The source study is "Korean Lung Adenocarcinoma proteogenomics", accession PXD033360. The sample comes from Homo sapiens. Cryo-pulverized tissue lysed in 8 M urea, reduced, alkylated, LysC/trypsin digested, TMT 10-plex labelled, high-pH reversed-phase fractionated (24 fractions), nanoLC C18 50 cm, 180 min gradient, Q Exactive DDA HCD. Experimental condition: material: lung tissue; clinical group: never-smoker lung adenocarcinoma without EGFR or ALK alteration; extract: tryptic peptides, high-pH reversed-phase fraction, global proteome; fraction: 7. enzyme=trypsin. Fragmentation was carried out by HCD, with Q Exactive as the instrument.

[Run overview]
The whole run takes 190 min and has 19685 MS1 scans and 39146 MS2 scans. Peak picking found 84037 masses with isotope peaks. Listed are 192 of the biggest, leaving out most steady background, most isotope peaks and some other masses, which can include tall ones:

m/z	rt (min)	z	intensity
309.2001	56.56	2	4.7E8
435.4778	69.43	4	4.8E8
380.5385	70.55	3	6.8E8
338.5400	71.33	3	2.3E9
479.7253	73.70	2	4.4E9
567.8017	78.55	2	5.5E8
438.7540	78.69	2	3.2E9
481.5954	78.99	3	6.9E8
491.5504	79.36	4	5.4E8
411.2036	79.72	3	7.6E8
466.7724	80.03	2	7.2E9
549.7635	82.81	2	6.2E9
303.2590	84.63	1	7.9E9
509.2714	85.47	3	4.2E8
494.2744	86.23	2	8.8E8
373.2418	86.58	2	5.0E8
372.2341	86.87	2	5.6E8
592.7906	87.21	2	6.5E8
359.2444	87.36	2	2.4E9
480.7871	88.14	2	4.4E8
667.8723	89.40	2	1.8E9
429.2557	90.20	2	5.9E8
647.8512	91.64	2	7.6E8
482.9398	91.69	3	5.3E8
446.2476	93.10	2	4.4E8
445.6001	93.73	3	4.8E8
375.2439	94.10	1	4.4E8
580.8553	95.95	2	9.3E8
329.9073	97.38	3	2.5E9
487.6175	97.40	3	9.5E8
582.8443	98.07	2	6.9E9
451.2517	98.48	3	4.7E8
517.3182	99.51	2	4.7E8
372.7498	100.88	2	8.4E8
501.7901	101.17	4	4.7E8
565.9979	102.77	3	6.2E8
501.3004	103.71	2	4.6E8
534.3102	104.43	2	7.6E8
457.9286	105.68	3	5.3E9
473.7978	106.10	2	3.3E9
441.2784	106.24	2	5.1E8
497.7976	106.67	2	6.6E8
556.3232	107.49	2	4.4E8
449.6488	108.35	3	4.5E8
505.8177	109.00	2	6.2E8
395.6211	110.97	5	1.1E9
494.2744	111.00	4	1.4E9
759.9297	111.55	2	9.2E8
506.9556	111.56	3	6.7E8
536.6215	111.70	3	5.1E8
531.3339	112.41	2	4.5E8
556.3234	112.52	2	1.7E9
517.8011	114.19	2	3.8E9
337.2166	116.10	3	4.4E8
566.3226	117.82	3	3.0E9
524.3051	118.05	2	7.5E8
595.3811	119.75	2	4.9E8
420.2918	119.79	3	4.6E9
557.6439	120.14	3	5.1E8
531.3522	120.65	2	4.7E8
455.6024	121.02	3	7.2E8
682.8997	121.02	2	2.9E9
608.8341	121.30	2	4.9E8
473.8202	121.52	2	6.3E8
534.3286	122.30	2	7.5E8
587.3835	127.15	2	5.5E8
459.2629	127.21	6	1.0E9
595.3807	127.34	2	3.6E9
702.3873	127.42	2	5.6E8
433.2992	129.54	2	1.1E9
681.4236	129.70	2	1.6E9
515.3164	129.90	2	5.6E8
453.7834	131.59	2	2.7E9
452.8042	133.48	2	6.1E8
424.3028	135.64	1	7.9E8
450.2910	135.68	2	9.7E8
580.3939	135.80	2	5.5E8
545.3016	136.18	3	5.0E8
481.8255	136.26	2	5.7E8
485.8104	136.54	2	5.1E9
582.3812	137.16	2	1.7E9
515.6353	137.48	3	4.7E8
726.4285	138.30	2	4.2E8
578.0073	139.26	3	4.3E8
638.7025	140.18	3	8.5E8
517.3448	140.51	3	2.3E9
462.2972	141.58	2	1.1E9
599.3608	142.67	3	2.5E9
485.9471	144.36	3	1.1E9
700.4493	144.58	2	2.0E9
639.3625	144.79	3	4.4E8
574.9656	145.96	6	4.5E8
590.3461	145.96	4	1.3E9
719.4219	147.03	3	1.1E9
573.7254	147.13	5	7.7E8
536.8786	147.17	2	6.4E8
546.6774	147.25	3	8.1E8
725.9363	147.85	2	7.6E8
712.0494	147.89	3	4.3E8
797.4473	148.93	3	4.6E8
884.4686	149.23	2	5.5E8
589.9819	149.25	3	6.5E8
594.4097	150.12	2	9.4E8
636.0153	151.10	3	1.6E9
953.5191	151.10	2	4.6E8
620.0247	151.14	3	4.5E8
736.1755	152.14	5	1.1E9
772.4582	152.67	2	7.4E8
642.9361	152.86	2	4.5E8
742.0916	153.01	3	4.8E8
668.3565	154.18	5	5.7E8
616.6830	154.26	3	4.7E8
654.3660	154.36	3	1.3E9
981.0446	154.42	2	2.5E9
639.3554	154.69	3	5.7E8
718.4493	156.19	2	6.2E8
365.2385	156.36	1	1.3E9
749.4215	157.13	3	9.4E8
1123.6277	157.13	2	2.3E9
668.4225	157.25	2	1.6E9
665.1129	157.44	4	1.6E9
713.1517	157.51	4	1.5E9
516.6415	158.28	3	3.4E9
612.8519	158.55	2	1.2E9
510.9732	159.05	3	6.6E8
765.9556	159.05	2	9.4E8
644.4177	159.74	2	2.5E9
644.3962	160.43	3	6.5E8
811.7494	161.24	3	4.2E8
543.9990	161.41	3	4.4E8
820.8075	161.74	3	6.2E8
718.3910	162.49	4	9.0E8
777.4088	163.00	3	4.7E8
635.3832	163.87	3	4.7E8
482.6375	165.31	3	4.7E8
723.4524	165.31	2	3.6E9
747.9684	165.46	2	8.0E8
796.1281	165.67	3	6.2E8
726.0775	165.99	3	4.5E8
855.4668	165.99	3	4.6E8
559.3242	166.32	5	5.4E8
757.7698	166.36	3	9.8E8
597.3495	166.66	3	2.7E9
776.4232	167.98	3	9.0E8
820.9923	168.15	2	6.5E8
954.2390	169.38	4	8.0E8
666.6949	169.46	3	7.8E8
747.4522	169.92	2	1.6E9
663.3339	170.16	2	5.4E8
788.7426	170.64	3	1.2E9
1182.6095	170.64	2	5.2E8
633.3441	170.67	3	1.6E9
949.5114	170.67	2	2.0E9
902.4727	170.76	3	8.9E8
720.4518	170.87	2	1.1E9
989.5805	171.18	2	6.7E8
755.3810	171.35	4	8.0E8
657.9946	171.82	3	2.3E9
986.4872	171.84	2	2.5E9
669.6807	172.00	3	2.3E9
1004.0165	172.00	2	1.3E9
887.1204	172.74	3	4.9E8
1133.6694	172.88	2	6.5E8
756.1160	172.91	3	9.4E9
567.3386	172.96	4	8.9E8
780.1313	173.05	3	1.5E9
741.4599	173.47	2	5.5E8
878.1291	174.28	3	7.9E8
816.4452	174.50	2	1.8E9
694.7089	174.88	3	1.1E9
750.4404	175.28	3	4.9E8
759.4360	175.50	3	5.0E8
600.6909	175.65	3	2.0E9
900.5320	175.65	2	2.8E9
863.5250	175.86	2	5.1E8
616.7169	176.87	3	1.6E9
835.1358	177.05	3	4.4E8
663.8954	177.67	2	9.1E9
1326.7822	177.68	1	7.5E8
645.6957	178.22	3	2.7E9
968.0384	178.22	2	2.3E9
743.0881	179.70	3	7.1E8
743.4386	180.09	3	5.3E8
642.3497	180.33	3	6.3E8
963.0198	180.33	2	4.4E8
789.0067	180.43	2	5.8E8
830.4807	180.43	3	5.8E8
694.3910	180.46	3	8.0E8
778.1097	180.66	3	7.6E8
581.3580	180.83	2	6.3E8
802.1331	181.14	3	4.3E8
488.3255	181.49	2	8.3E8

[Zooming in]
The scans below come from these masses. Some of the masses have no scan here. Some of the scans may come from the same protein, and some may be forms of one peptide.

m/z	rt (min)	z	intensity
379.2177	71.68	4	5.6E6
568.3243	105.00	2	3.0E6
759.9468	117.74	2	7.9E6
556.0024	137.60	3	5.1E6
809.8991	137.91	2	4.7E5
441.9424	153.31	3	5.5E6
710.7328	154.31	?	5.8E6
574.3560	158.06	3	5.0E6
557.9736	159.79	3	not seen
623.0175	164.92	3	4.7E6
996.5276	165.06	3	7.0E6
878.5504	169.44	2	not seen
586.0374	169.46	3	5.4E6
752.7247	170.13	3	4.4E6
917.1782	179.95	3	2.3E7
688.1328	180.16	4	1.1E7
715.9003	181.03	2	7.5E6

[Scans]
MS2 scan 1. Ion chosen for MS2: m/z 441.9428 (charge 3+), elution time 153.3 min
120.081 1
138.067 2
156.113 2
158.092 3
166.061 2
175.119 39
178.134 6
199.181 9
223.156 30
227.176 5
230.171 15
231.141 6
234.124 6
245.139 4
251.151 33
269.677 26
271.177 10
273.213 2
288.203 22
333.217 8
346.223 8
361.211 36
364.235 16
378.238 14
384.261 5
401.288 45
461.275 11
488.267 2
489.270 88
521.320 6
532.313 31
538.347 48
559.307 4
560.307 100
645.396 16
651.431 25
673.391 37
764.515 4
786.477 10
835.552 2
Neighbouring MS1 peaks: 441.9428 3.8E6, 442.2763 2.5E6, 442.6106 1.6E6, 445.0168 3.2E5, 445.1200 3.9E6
First choice: [+229.1629]-MQALLHIIR - 99%
From: Importin-7 (IPO7, O95373)
Annotated peaks: 158.09 y1-NH3, 175.12 y1, 199.18 LL-CO internal, 223.16 LH-CO internal, 227.18 LL internal, 230.17 intact tag, 251.15 LH internal, 269.68 y4^2, 271.18 y2-NH3, 288.20 y2, 333.22 a1, 361.21 b1, 364.24 LLH internal, 384.26 y3-NH3, 401.29 y3, 461.28 a2, 489.27 b2, 521.32 y4-NH3, 532.31 a3, 538.35 y4, 560.31 b3, 645.40 a4, 651.43 y5, 673.39 b4, 764.52 y6, 786.48 b5, 835.55 y7

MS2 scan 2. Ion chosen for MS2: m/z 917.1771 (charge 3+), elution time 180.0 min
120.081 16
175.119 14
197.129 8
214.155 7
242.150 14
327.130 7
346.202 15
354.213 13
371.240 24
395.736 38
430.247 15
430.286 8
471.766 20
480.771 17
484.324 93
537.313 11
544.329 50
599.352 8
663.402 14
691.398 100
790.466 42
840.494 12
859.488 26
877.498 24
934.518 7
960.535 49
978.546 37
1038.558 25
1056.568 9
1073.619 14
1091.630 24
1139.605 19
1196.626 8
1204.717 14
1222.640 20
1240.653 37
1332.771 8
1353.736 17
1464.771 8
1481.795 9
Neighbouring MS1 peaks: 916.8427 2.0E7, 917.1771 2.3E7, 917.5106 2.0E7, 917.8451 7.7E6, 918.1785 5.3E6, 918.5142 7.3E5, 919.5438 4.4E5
First choice: [+229.1629]-SLNFVSTLLQITM[+15.9949]SEQLDLPVR - 90%
From: Importin-7 (IPO7, O95373)
Annotated peaks: 120.08 F immonium, 175.12 y1, 197.13 PV internal, 214.16 LQ-CO internal, 242.15 LQ internal, 354.21 y3-NH3, 371.24 y3, 430.29 b2, 484.32 y4, 544.33 b3, 599.35 y5, 663.40 a4, 691.40 b4, 790.47 b5, 840.49 y7, 859.49 b6-H2O, 877.50 b6, 960.54 b7-H2O, 978.55 b7, 1038.56 y9-H2O, 1056.57 y9, 1073.62 b8-H2O, 1091.63 b8, 1139.61 y10-CH4SO, 1204.72 b9, 1240.65 y11-CH4SO, 1332.77 b10, 1353.74 y12-CH4SO, 1481.80 y13-CH4SO

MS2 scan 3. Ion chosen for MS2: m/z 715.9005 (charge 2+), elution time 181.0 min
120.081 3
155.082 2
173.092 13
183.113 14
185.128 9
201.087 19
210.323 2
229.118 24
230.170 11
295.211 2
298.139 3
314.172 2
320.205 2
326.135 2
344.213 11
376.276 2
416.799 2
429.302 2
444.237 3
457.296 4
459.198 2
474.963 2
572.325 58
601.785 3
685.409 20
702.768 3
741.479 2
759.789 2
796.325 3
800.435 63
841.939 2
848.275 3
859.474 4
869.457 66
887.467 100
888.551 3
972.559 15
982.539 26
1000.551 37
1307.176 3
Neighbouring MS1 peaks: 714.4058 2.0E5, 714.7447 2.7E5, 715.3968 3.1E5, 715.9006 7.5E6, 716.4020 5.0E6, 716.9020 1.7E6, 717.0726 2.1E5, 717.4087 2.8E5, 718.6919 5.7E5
First choice: [+229.1629]-NLDLDSIIAEV - 99%
From: Keratin, type II cytoskeletal 6B (KRT6B, P04259) (or a close relative), a common contaminant
Annotated peaks: 173.09 AE-CO internal, 185.13 IA internal, 201.09 AE internal, 229.12 y2-H2O, 230.17 intact tag, 314.17 IAE internal, 344.21 b1, 429.30 a2, 457.30 b2, 572.33 b3, 685.41 b4, 800.44 b5, 859.47 y8, 869.46 b6-H2O, 887.47 b6, 972.56 a7, 982.54 b7-H2O, 1000.55 b7

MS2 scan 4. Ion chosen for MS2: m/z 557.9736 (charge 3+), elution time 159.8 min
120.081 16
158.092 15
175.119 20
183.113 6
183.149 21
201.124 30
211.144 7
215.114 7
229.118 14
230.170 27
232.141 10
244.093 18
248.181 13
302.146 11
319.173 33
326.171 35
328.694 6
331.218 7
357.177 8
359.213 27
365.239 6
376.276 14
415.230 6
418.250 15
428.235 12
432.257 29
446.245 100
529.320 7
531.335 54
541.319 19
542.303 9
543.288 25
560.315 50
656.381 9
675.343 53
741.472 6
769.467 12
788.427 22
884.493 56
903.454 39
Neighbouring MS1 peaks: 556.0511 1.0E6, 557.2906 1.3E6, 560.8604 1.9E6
First choice: [+229.1629]-ESLPIDIDQLSGR - 99%
From: Oxidation resistance protein 1 (OXR1, Q8N573)
Annotated peaks: 158.09 y1-NH3, 175.12 y1, 183.11 SL-H2O internal, 183.15 LP-CO internal, 201.12 SL internal, 211.14 LP internal, 215.11 y2-NH3, 229.12 ID internal, 230.17 intact tag, 232.14 y2, 244.09 DQ internal, 302.15 y3-NH3, 319.17 y3, 326.17 PID internal, 331.22 a1, 357.18 IDQ internal, 359.21 b1, 415.23 y4-NH3, 418.25 a2, 428.24 b2-H2O, 432.26 y4, 446.25 b2, 531.34 a3, 541.32 b3-H2O, 542.30 y5-H2O, 543.29 y5-NH3, 560.32 y5, 656.38 b4, 675.34 y6, 741.47 a5, 769.47 b5, 788.43 y7, 884.49 b6, 903.45 y8

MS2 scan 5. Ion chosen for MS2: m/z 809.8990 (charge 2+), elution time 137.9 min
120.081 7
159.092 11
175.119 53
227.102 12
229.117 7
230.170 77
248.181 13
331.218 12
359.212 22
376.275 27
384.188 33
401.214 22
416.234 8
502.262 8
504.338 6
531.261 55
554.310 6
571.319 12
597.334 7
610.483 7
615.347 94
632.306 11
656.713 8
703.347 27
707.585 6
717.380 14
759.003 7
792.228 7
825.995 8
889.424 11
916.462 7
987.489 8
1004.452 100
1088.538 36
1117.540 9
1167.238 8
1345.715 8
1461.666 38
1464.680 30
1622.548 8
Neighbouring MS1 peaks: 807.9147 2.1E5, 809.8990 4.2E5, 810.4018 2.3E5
First choice: [+229.1629]-EGDTAWDLTPER - 99%
From: Histone-lysine N-methyltransferase EHMT2 (EHMT2, Q96KQ7)
Annotated peaks: 159.09 W immonium, 175.12 y1, 227.10 PE internal, 229.12 DL internal, 230.17 intact tag, 331.22 a1, 359.21 b1, 384.19 y3-NH3, 401.21 y3, 416.23 b2, 502.26 y4, 531.26 b3, 597.33 y5-H2O, 615.35 y5, 632.31 b4, 703.35 b5, 889.42 b6, 987.49 y8, 1004.45 b7, 1088.54 y9, 1117.54 b8

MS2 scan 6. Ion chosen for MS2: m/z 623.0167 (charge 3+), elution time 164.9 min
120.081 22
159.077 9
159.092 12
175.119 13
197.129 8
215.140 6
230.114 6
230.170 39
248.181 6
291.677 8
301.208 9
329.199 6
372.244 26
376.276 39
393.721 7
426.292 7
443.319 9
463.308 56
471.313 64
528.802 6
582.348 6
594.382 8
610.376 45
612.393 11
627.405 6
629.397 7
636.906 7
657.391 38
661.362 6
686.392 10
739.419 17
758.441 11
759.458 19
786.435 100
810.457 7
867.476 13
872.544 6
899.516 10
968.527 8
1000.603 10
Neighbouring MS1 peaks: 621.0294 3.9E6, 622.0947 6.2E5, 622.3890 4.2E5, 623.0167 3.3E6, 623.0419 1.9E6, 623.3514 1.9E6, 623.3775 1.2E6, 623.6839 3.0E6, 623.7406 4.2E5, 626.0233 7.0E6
First choice: [+229.1629]-AAVWEITGAEFSK[+229.1629] - 99%
From: DNA ligase 3 (LIG3, P49916)
Annotated peaks: 120.08 F immonium, 159.08 TG internal, 159.09 W immonium, 197.13 IT-H2O internal, 215.14 IT internal, 230.11 TGA internal, 230.17 intact tag, 301.21 b1, 372.24 b2, 376.28 y1, 443.32 a3, 463.31 y2, 471.31 b3, 610.38 y3, 629.40 a4, 657.39 b4, 739.42 y4, 758.44 a5, 786.44 b5, 810.46 y5, 867.48 y6, 899.52 b6, 968.53 y7

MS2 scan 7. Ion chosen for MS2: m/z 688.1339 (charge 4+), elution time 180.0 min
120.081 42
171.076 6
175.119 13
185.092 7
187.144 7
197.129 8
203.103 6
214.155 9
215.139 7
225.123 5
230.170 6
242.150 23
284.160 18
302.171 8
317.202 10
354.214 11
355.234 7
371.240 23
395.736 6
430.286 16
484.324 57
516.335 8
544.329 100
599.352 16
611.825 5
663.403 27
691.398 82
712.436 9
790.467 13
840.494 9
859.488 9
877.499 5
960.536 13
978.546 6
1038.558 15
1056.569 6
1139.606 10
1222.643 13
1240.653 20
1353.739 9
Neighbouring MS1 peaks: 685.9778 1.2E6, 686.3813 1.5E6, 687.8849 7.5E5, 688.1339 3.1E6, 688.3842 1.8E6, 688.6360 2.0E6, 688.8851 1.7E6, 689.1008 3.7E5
The same neutral mass as scan 2, at another charge and at about the same time. Shared peaks include that scan's b6, b7, y1, y3, y4, y5, y7 and y9.
First choice: [+229.1629]-SLNFVSTLLQITM[+15.9949]SEQLDLPVR - 99%
From: Importin-7 (IPO7, O95373)
Annotated peaks: 120.08 F immonium, 175.12 y1, 187.14 TL-CO internal, 197.13 PV internal, 214.16 LQ-CO internal, 215.14 TL internal, 230.17 intact tag, 242.15 LQ internal, 284.16 STL-H2O internal, 302.17 STL internal, 317.20 b1, 354.21 y3-NH3, 355.23 LLQ internal, 371.24 y3, 430.29 b2, 484.32 y4, 516.34 a3, 544.33 b3, 599.35 y5, 663.40 a4, 691.40 b4, 712.44 y6, 790.47 b5, 840.49 y7, 859.49 b6-H2O, 877.50 b6, 960.54 b7-H2O, 978.55 b7, 1038.56 y9-H2O, 1056.57 y9, 1139.61 y10-CH4SO, 1240.65 y11-CH4SO, 1353.74 y12-CH4SO

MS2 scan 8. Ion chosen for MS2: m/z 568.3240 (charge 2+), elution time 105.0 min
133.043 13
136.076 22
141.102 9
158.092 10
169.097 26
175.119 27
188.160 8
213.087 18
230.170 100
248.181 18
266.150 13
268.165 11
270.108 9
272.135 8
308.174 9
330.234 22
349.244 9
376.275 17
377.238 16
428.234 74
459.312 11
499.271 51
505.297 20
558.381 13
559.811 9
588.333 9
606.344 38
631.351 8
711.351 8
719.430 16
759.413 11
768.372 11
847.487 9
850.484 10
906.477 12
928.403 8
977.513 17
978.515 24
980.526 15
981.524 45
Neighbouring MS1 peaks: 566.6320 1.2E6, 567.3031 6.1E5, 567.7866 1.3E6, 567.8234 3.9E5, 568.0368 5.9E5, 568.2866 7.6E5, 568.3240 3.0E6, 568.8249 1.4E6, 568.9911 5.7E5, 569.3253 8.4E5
First choice: [+229.1629]-FQTIQNR - 99%
From: Importin-7 (IPO7, O95373)
Annotated peaks: 158.09 y1-NH3, 175.12 y1, 230.17 intact tag, 272.14 y2-NH3, 349.24 a1, 377.24 b1, 505.30 b2, 559.81 p-NH3^2, 588.33 b3-H2O, 606.34 b3, 631.35 y5, 719.43 b4, 759.41 y6, 847.49 b5

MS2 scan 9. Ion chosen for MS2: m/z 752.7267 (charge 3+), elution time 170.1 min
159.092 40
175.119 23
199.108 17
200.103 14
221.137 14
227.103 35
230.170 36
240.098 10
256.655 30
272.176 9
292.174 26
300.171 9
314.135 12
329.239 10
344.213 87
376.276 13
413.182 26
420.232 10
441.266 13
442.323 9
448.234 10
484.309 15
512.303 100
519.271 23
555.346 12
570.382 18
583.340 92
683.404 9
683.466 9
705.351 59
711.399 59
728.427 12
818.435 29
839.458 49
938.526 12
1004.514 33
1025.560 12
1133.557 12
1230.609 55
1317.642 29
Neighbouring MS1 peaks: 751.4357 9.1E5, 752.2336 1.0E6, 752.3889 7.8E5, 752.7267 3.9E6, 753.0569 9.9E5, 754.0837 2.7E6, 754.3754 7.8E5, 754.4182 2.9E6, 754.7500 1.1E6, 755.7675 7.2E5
First choice: [+229.1629]-NPAAQQVSPEWIWAC[+57.0215]IR picked at isotope +1 - 99%
From: DNA ligase 3 (LIG3, P49916)
Annotated peaks: 159.09 W immonium, 175.12 y1, 199.11 PE-CO internal, 200.10 AQ internal, 227.10 PE internal, 230.17 intact tag, 272.18 WI-CO internal, 300.17 WI internal, 314.14 SPE internal, 344.21 b1, 413.18 PEW internal, 441.27 b2, 448.23 y3, 484.31 a3, 512.30 b3, 519.27 y4, 555.35 a4, 583.34 b4, 683.40 a5, 705.35 y5, 711.40 b5, 818.44 y6, 839.46 b6, 938.53 b7, 1004.51 y7, 1025.56 b8, 1133.56 y8, 1230.61 y9, 1317.64 y10

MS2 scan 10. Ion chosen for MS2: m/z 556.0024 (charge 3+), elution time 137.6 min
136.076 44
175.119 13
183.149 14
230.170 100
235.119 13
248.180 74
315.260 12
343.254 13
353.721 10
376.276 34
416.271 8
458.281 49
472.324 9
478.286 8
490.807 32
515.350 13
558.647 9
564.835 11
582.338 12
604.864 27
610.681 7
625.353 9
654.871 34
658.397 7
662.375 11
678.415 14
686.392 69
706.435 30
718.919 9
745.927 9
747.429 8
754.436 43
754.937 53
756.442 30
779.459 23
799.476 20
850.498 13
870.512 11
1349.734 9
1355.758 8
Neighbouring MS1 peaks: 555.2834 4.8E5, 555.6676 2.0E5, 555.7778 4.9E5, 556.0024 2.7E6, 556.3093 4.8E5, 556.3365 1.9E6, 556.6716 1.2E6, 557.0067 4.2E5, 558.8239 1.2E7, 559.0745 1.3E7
First choice: [+229.1629]-LDVEIATYRK[+229.1629] - 99%
From: Keratin, type II cytoskeletal 6B (KRT6B, P04259) (or a close relative), a common contaminant
Annotated peaks: 136.08 Y immonium, 230.17 intact tag, 315.26 a1, 343.25 b1, 376.28 y1, 458.28 b2, 490.81 y6^2, 515.35 y2-NH3, 604.86 y8^2, 658.40 a4, 662.38 y9^2, 678.42 y3-NH3, 686.39 b4, 779.46 y4-NH3, 799.48 b5, 850.50 y5-NH3, 870.51 b6

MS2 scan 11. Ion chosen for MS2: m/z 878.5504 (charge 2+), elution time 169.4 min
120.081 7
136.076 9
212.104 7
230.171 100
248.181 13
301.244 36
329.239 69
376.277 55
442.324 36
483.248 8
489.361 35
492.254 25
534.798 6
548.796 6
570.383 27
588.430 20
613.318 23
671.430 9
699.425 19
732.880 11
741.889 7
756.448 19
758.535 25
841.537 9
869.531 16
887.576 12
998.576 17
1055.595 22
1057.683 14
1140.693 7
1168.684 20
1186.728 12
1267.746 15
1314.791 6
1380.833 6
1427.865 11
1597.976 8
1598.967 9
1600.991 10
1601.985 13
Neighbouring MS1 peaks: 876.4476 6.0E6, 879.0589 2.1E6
First choice: [+229.1629]-VIQEGLEGLVLK[+229.1629] - 99%
From: DNA ligase 3 (LIG3, P49916)
Annotated peaks: 230.17 intact tag, 301.24 a1, 329.24 b1, 376.28 y1, 442.32 b2, 489.36 y2, 570.38 b3, 588.43 y3, 671.43 a4, 699.43 b4, 756.45 b5, 758.54 y5, 841.54 a6, 869.53 b6, 887.58 y6, 998.58 b7, 1055.60 b8, 1057.68 y8, 1140.69 a9, 1168.68 b9, 1186.73 y9, 1267.75 b10, 1314.79 y10, 1380.83 b11, 1427.87 y11

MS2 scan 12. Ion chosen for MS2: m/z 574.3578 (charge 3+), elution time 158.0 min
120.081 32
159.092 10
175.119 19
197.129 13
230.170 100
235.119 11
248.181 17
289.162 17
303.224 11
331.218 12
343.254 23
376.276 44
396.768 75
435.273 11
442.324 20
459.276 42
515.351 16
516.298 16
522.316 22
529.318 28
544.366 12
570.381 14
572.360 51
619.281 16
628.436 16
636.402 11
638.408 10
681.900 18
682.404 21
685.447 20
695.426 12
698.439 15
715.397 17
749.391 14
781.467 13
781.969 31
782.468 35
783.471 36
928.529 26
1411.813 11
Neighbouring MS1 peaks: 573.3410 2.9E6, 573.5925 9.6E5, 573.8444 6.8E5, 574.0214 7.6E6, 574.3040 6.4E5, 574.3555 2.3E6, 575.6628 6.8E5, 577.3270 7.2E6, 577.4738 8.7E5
First choice: [+229.1629]-TQIIQDFLRK[+229.1629] picked at isotope +1 - 99%
From: DNA ligase 3 (LIG3, P49916)
Annotated peaks: 120.08 F immonium, 230.17 intact tag, 303.22 a1, 331.22 b1, 376.28 y1, 396.77 y4^2, 459.28 b2, 515.35 y2-NH3, 544.37 a3, 572.36 b3, 628.44 y3-NH3, 685.45 b4, 695.43 y9^2, 928.53 b6

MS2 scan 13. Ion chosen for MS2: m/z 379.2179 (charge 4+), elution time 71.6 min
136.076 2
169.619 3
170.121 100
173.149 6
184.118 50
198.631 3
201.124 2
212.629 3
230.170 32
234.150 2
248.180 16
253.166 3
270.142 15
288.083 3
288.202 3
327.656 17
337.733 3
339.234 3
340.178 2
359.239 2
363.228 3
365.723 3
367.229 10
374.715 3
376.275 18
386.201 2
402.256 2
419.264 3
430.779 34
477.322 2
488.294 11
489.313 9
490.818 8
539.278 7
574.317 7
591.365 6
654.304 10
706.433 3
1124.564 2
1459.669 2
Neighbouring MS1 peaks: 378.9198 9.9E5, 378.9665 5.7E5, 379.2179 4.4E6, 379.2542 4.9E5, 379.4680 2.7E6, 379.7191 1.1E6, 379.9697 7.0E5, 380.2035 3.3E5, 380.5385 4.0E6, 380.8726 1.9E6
First choice: [+229.1629]-HGDDLRNTK[+229.1629] - 99%
From: Keratin, type II cytoskeletal 6B (KRT6B, P04259) (or a close relative), a common contaminant
Annotated peaks: 184.12 b1^2, 212.63 b2^2, 230.17 intact tag, 270.14 b3^2, 288.08 GDD internal, 327.66 b4^2, 339.23 a1, 365.72 y4-NH3^2, 367.23 b1, 374.72 p-H2O^4, 376.28 y1, 430.78 y5^2, 477.32 y2, 488.29 y6^2, 539.28 b3, 574.32 y8^2, 591.37 y3, 654.30 b4

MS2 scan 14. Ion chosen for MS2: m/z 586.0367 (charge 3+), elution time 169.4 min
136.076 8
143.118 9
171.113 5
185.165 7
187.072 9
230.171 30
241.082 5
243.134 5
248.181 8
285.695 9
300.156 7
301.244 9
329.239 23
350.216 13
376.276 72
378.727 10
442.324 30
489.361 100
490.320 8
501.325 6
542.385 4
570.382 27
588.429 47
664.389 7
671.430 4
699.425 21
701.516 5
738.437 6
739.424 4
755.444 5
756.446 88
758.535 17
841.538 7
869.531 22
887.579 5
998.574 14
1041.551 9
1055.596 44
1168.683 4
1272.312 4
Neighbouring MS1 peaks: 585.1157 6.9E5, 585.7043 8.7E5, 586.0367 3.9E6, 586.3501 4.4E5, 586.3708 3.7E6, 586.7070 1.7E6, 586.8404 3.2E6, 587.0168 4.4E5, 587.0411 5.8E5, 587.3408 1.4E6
The same neutral mass as scan 11, at another charge and at about the same time. The peaks in common include that scan's b7, b8, b9, y1, y2, y3, y5 and y6.
First choice: [+229.1629]-VIQEGLEGLVLK[+229.1629] - 99%
From: DNA ligase 3 (LIG3, P49916)
Annotated peaks: 143.12 GL-CO internal, 171.11 GL internal, 187.07 EG internal, 230.17 intact tag, 243.13 LE internal, 300.16 EGL internal, 301.24 a1, 329.24 b1, 376.28 y1, 442.32 b2, 489.36 y2, 542.39 a3, 570.38 b3, 588.43 y3, 671.43 a4, 699.43 b4, 701.52 y4, 738.44 b5-H2O, 739.42 b5-NH3, 756.45 b5, 758.54 y5, 841.54 a6, 869.53 b6, 887.58 y6, 998.57 b7, 1055.60 b8, 1168.68 b9

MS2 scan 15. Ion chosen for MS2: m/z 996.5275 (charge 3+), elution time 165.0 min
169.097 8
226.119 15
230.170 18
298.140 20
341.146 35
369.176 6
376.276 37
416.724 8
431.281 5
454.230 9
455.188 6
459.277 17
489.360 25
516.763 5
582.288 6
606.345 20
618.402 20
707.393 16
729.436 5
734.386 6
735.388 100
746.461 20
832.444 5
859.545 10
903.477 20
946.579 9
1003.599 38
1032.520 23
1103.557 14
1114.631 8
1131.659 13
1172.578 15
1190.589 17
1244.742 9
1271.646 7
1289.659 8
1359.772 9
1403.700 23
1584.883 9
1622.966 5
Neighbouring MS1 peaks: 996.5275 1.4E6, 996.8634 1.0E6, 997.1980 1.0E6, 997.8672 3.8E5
First choice: [+229.1629]-TGAFEPAEASVNPQDLQGSLQELK[+229.1629] - 99%
From: Notchless protein homolog 1 (NLE1, Q9NVX2)
Annotated peaks: 169.10 PA internal, 226.12 PQ internal, 230.17 intact tag, 298.14 EPA internal, 341.15 PQD internal, 369.18 PAEA internal, 376.28 y1, 431.28 a3, 454.23 PQDL internal, 455.19 NPQD internal, 459.28 b3, 489.36 y2, 582.29 PQDLQ internal, 606.35 b4, 618.40 y3, 707.39 a5, 729.44 y4-NH3, 735.39 b5, 746.46 y4, 832.44 b6, 859.55 y5, 903.48 b7, 946.58 y6, 1003.60 y7, 1032.52 b8, 1103.56 b9, 1114.63 y8-NH3, 1131.66 y8, 1172.58 b10-H2O, 1190.59 b10, 1244.74 y9, 1271.65 b11-H2O, 1289.66 b11, 1359.77 y10, 1403.70 b12, 1584.88 y12

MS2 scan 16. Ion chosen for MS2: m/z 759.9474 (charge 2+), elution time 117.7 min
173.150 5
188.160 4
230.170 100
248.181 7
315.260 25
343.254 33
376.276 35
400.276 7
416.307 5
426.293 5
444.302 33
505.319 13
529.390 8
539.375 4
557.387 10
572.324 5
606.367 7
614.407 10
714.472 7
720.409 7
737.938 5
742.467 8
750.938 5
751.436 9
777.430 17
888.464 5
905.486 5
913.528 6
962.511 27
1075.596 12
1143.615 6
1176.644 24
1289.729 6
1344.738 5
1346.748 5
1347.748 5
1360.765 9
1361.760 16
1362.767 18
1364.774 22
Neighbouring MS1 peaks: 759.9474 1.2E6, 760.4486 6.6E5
First choice: [+229.1629]-ITIGQGNTEK[+229.1629] - 99%
From: Monofunctional C1-tetrahydrofolate synthase, mitochondrial (MTHFD1L, Q6UB35)
Annotated peaks: 230.17 intact tag, 315.26 a1, 343.25 b1, 376.28 y1, 416.31 a2, 426.29 b2-H2O, 444.30 b2, 505.32 y2, 529.39 a3, 539.38 b3-H2O, 557.39 b3, 606.37 y3, 614.41 b4, 714.47 a5, 720.41 y4, 742.47 b5, 750.94 p-H2O^2, 751.44 p-NH3^2, 777.43 y5, 888.46 y6-NH3, 905.49 y6, 913.53 b7, 962.51 y7, 1075.60 y8, 1143.62 b9, 1176.64 y9

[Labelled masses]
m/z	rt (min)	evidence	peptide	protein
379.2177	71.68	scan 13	[+229.1629]-HGDDLRNTK[+229.1629]	KRT6B (or a close relative), a contaminant
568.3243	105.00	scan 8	[+229.1629]-FQTIQNR	IPO7
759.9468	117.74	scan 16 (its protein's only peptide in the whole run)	[+229.1629]-ITIGQGNTEK[+229.1629]	MTHFD1L (rests on one peptide)
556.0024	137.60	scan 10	[+229.1629]-LDVEIATYRK[+229.1629]	KRT6B (or a close relative), a contaminant
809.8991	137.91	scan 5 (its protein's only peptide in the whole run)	[+229.1629]-EGDTAWDLTPER	EHMT2 (rests on one peptide)
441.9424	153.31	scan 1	[+229.1629]-MQALLHIIR	IPO7
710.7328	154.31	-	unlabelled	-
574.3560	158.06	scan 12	[+229.1629]-TQIIQDFLRK[+229.1629] picked at isotope +1	LIG3
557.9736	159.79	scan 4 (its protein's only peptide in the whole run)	[+229.1629]-ESLPIDIDQLSGR	OXR1 (rests on one peptide)
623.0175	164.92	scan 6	[+229.1629]-AAVWEITGAEFSK[+229.1629]	LIG3
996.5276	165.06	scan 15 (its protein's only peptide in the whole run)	[+229.1629]-TGAFEPAEASVNPQDLQGSLQELK[+229.1629]	NLE1 (rests on one peptide)
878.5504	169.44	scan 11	[+229.1629]-VIQEGLEGLVLK[+229.1629]	LIG3
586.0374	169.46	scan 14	[+229.1629]-VIQEGLEGLVLK[+229.1629]	LIG3
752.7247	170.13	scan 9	[+229.1629]-NPAAQQVSPEWIWAC[+57.0215]IR picked at isotope +1	LIG3
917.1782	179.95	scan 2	[+229.1629]-SLNFVSTLLQITM[+15.9949]SEQLDLPVR	IPO7
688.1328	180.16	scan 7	[+229.1629]-SLNFVSTLLQITM[+15.9949]SEQLDLPVR	IPO7
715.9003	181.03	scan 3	[+229.1629]-NLDLDSIIAEV	KRT6B (or a close relative), a contaminant

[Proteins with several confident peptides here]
- Scans 1, 2, 7 and 8: 3 peptides of Importin-7 (IPO7, O95373). These scans cover residues 32-53, 543-551 and 966-972 of its 1038 residues.
- Scans 3, 10 and 13: 3 peptides of Keratin, type II cytoskeletal 6B (KRT6B, P04259), a common contaminant. These scans cover residues 327-337, 370-378 and 458-467 of its 564 residues. Each could also come from a close relative.
- Scans 6, 9, 11, 12 and 14: 4 peptides of DNA ligase 3 (LIG3, P49916). These scans cover residues 283-292, 649-660, 779-791 and 985-1001 of its 1009 residues.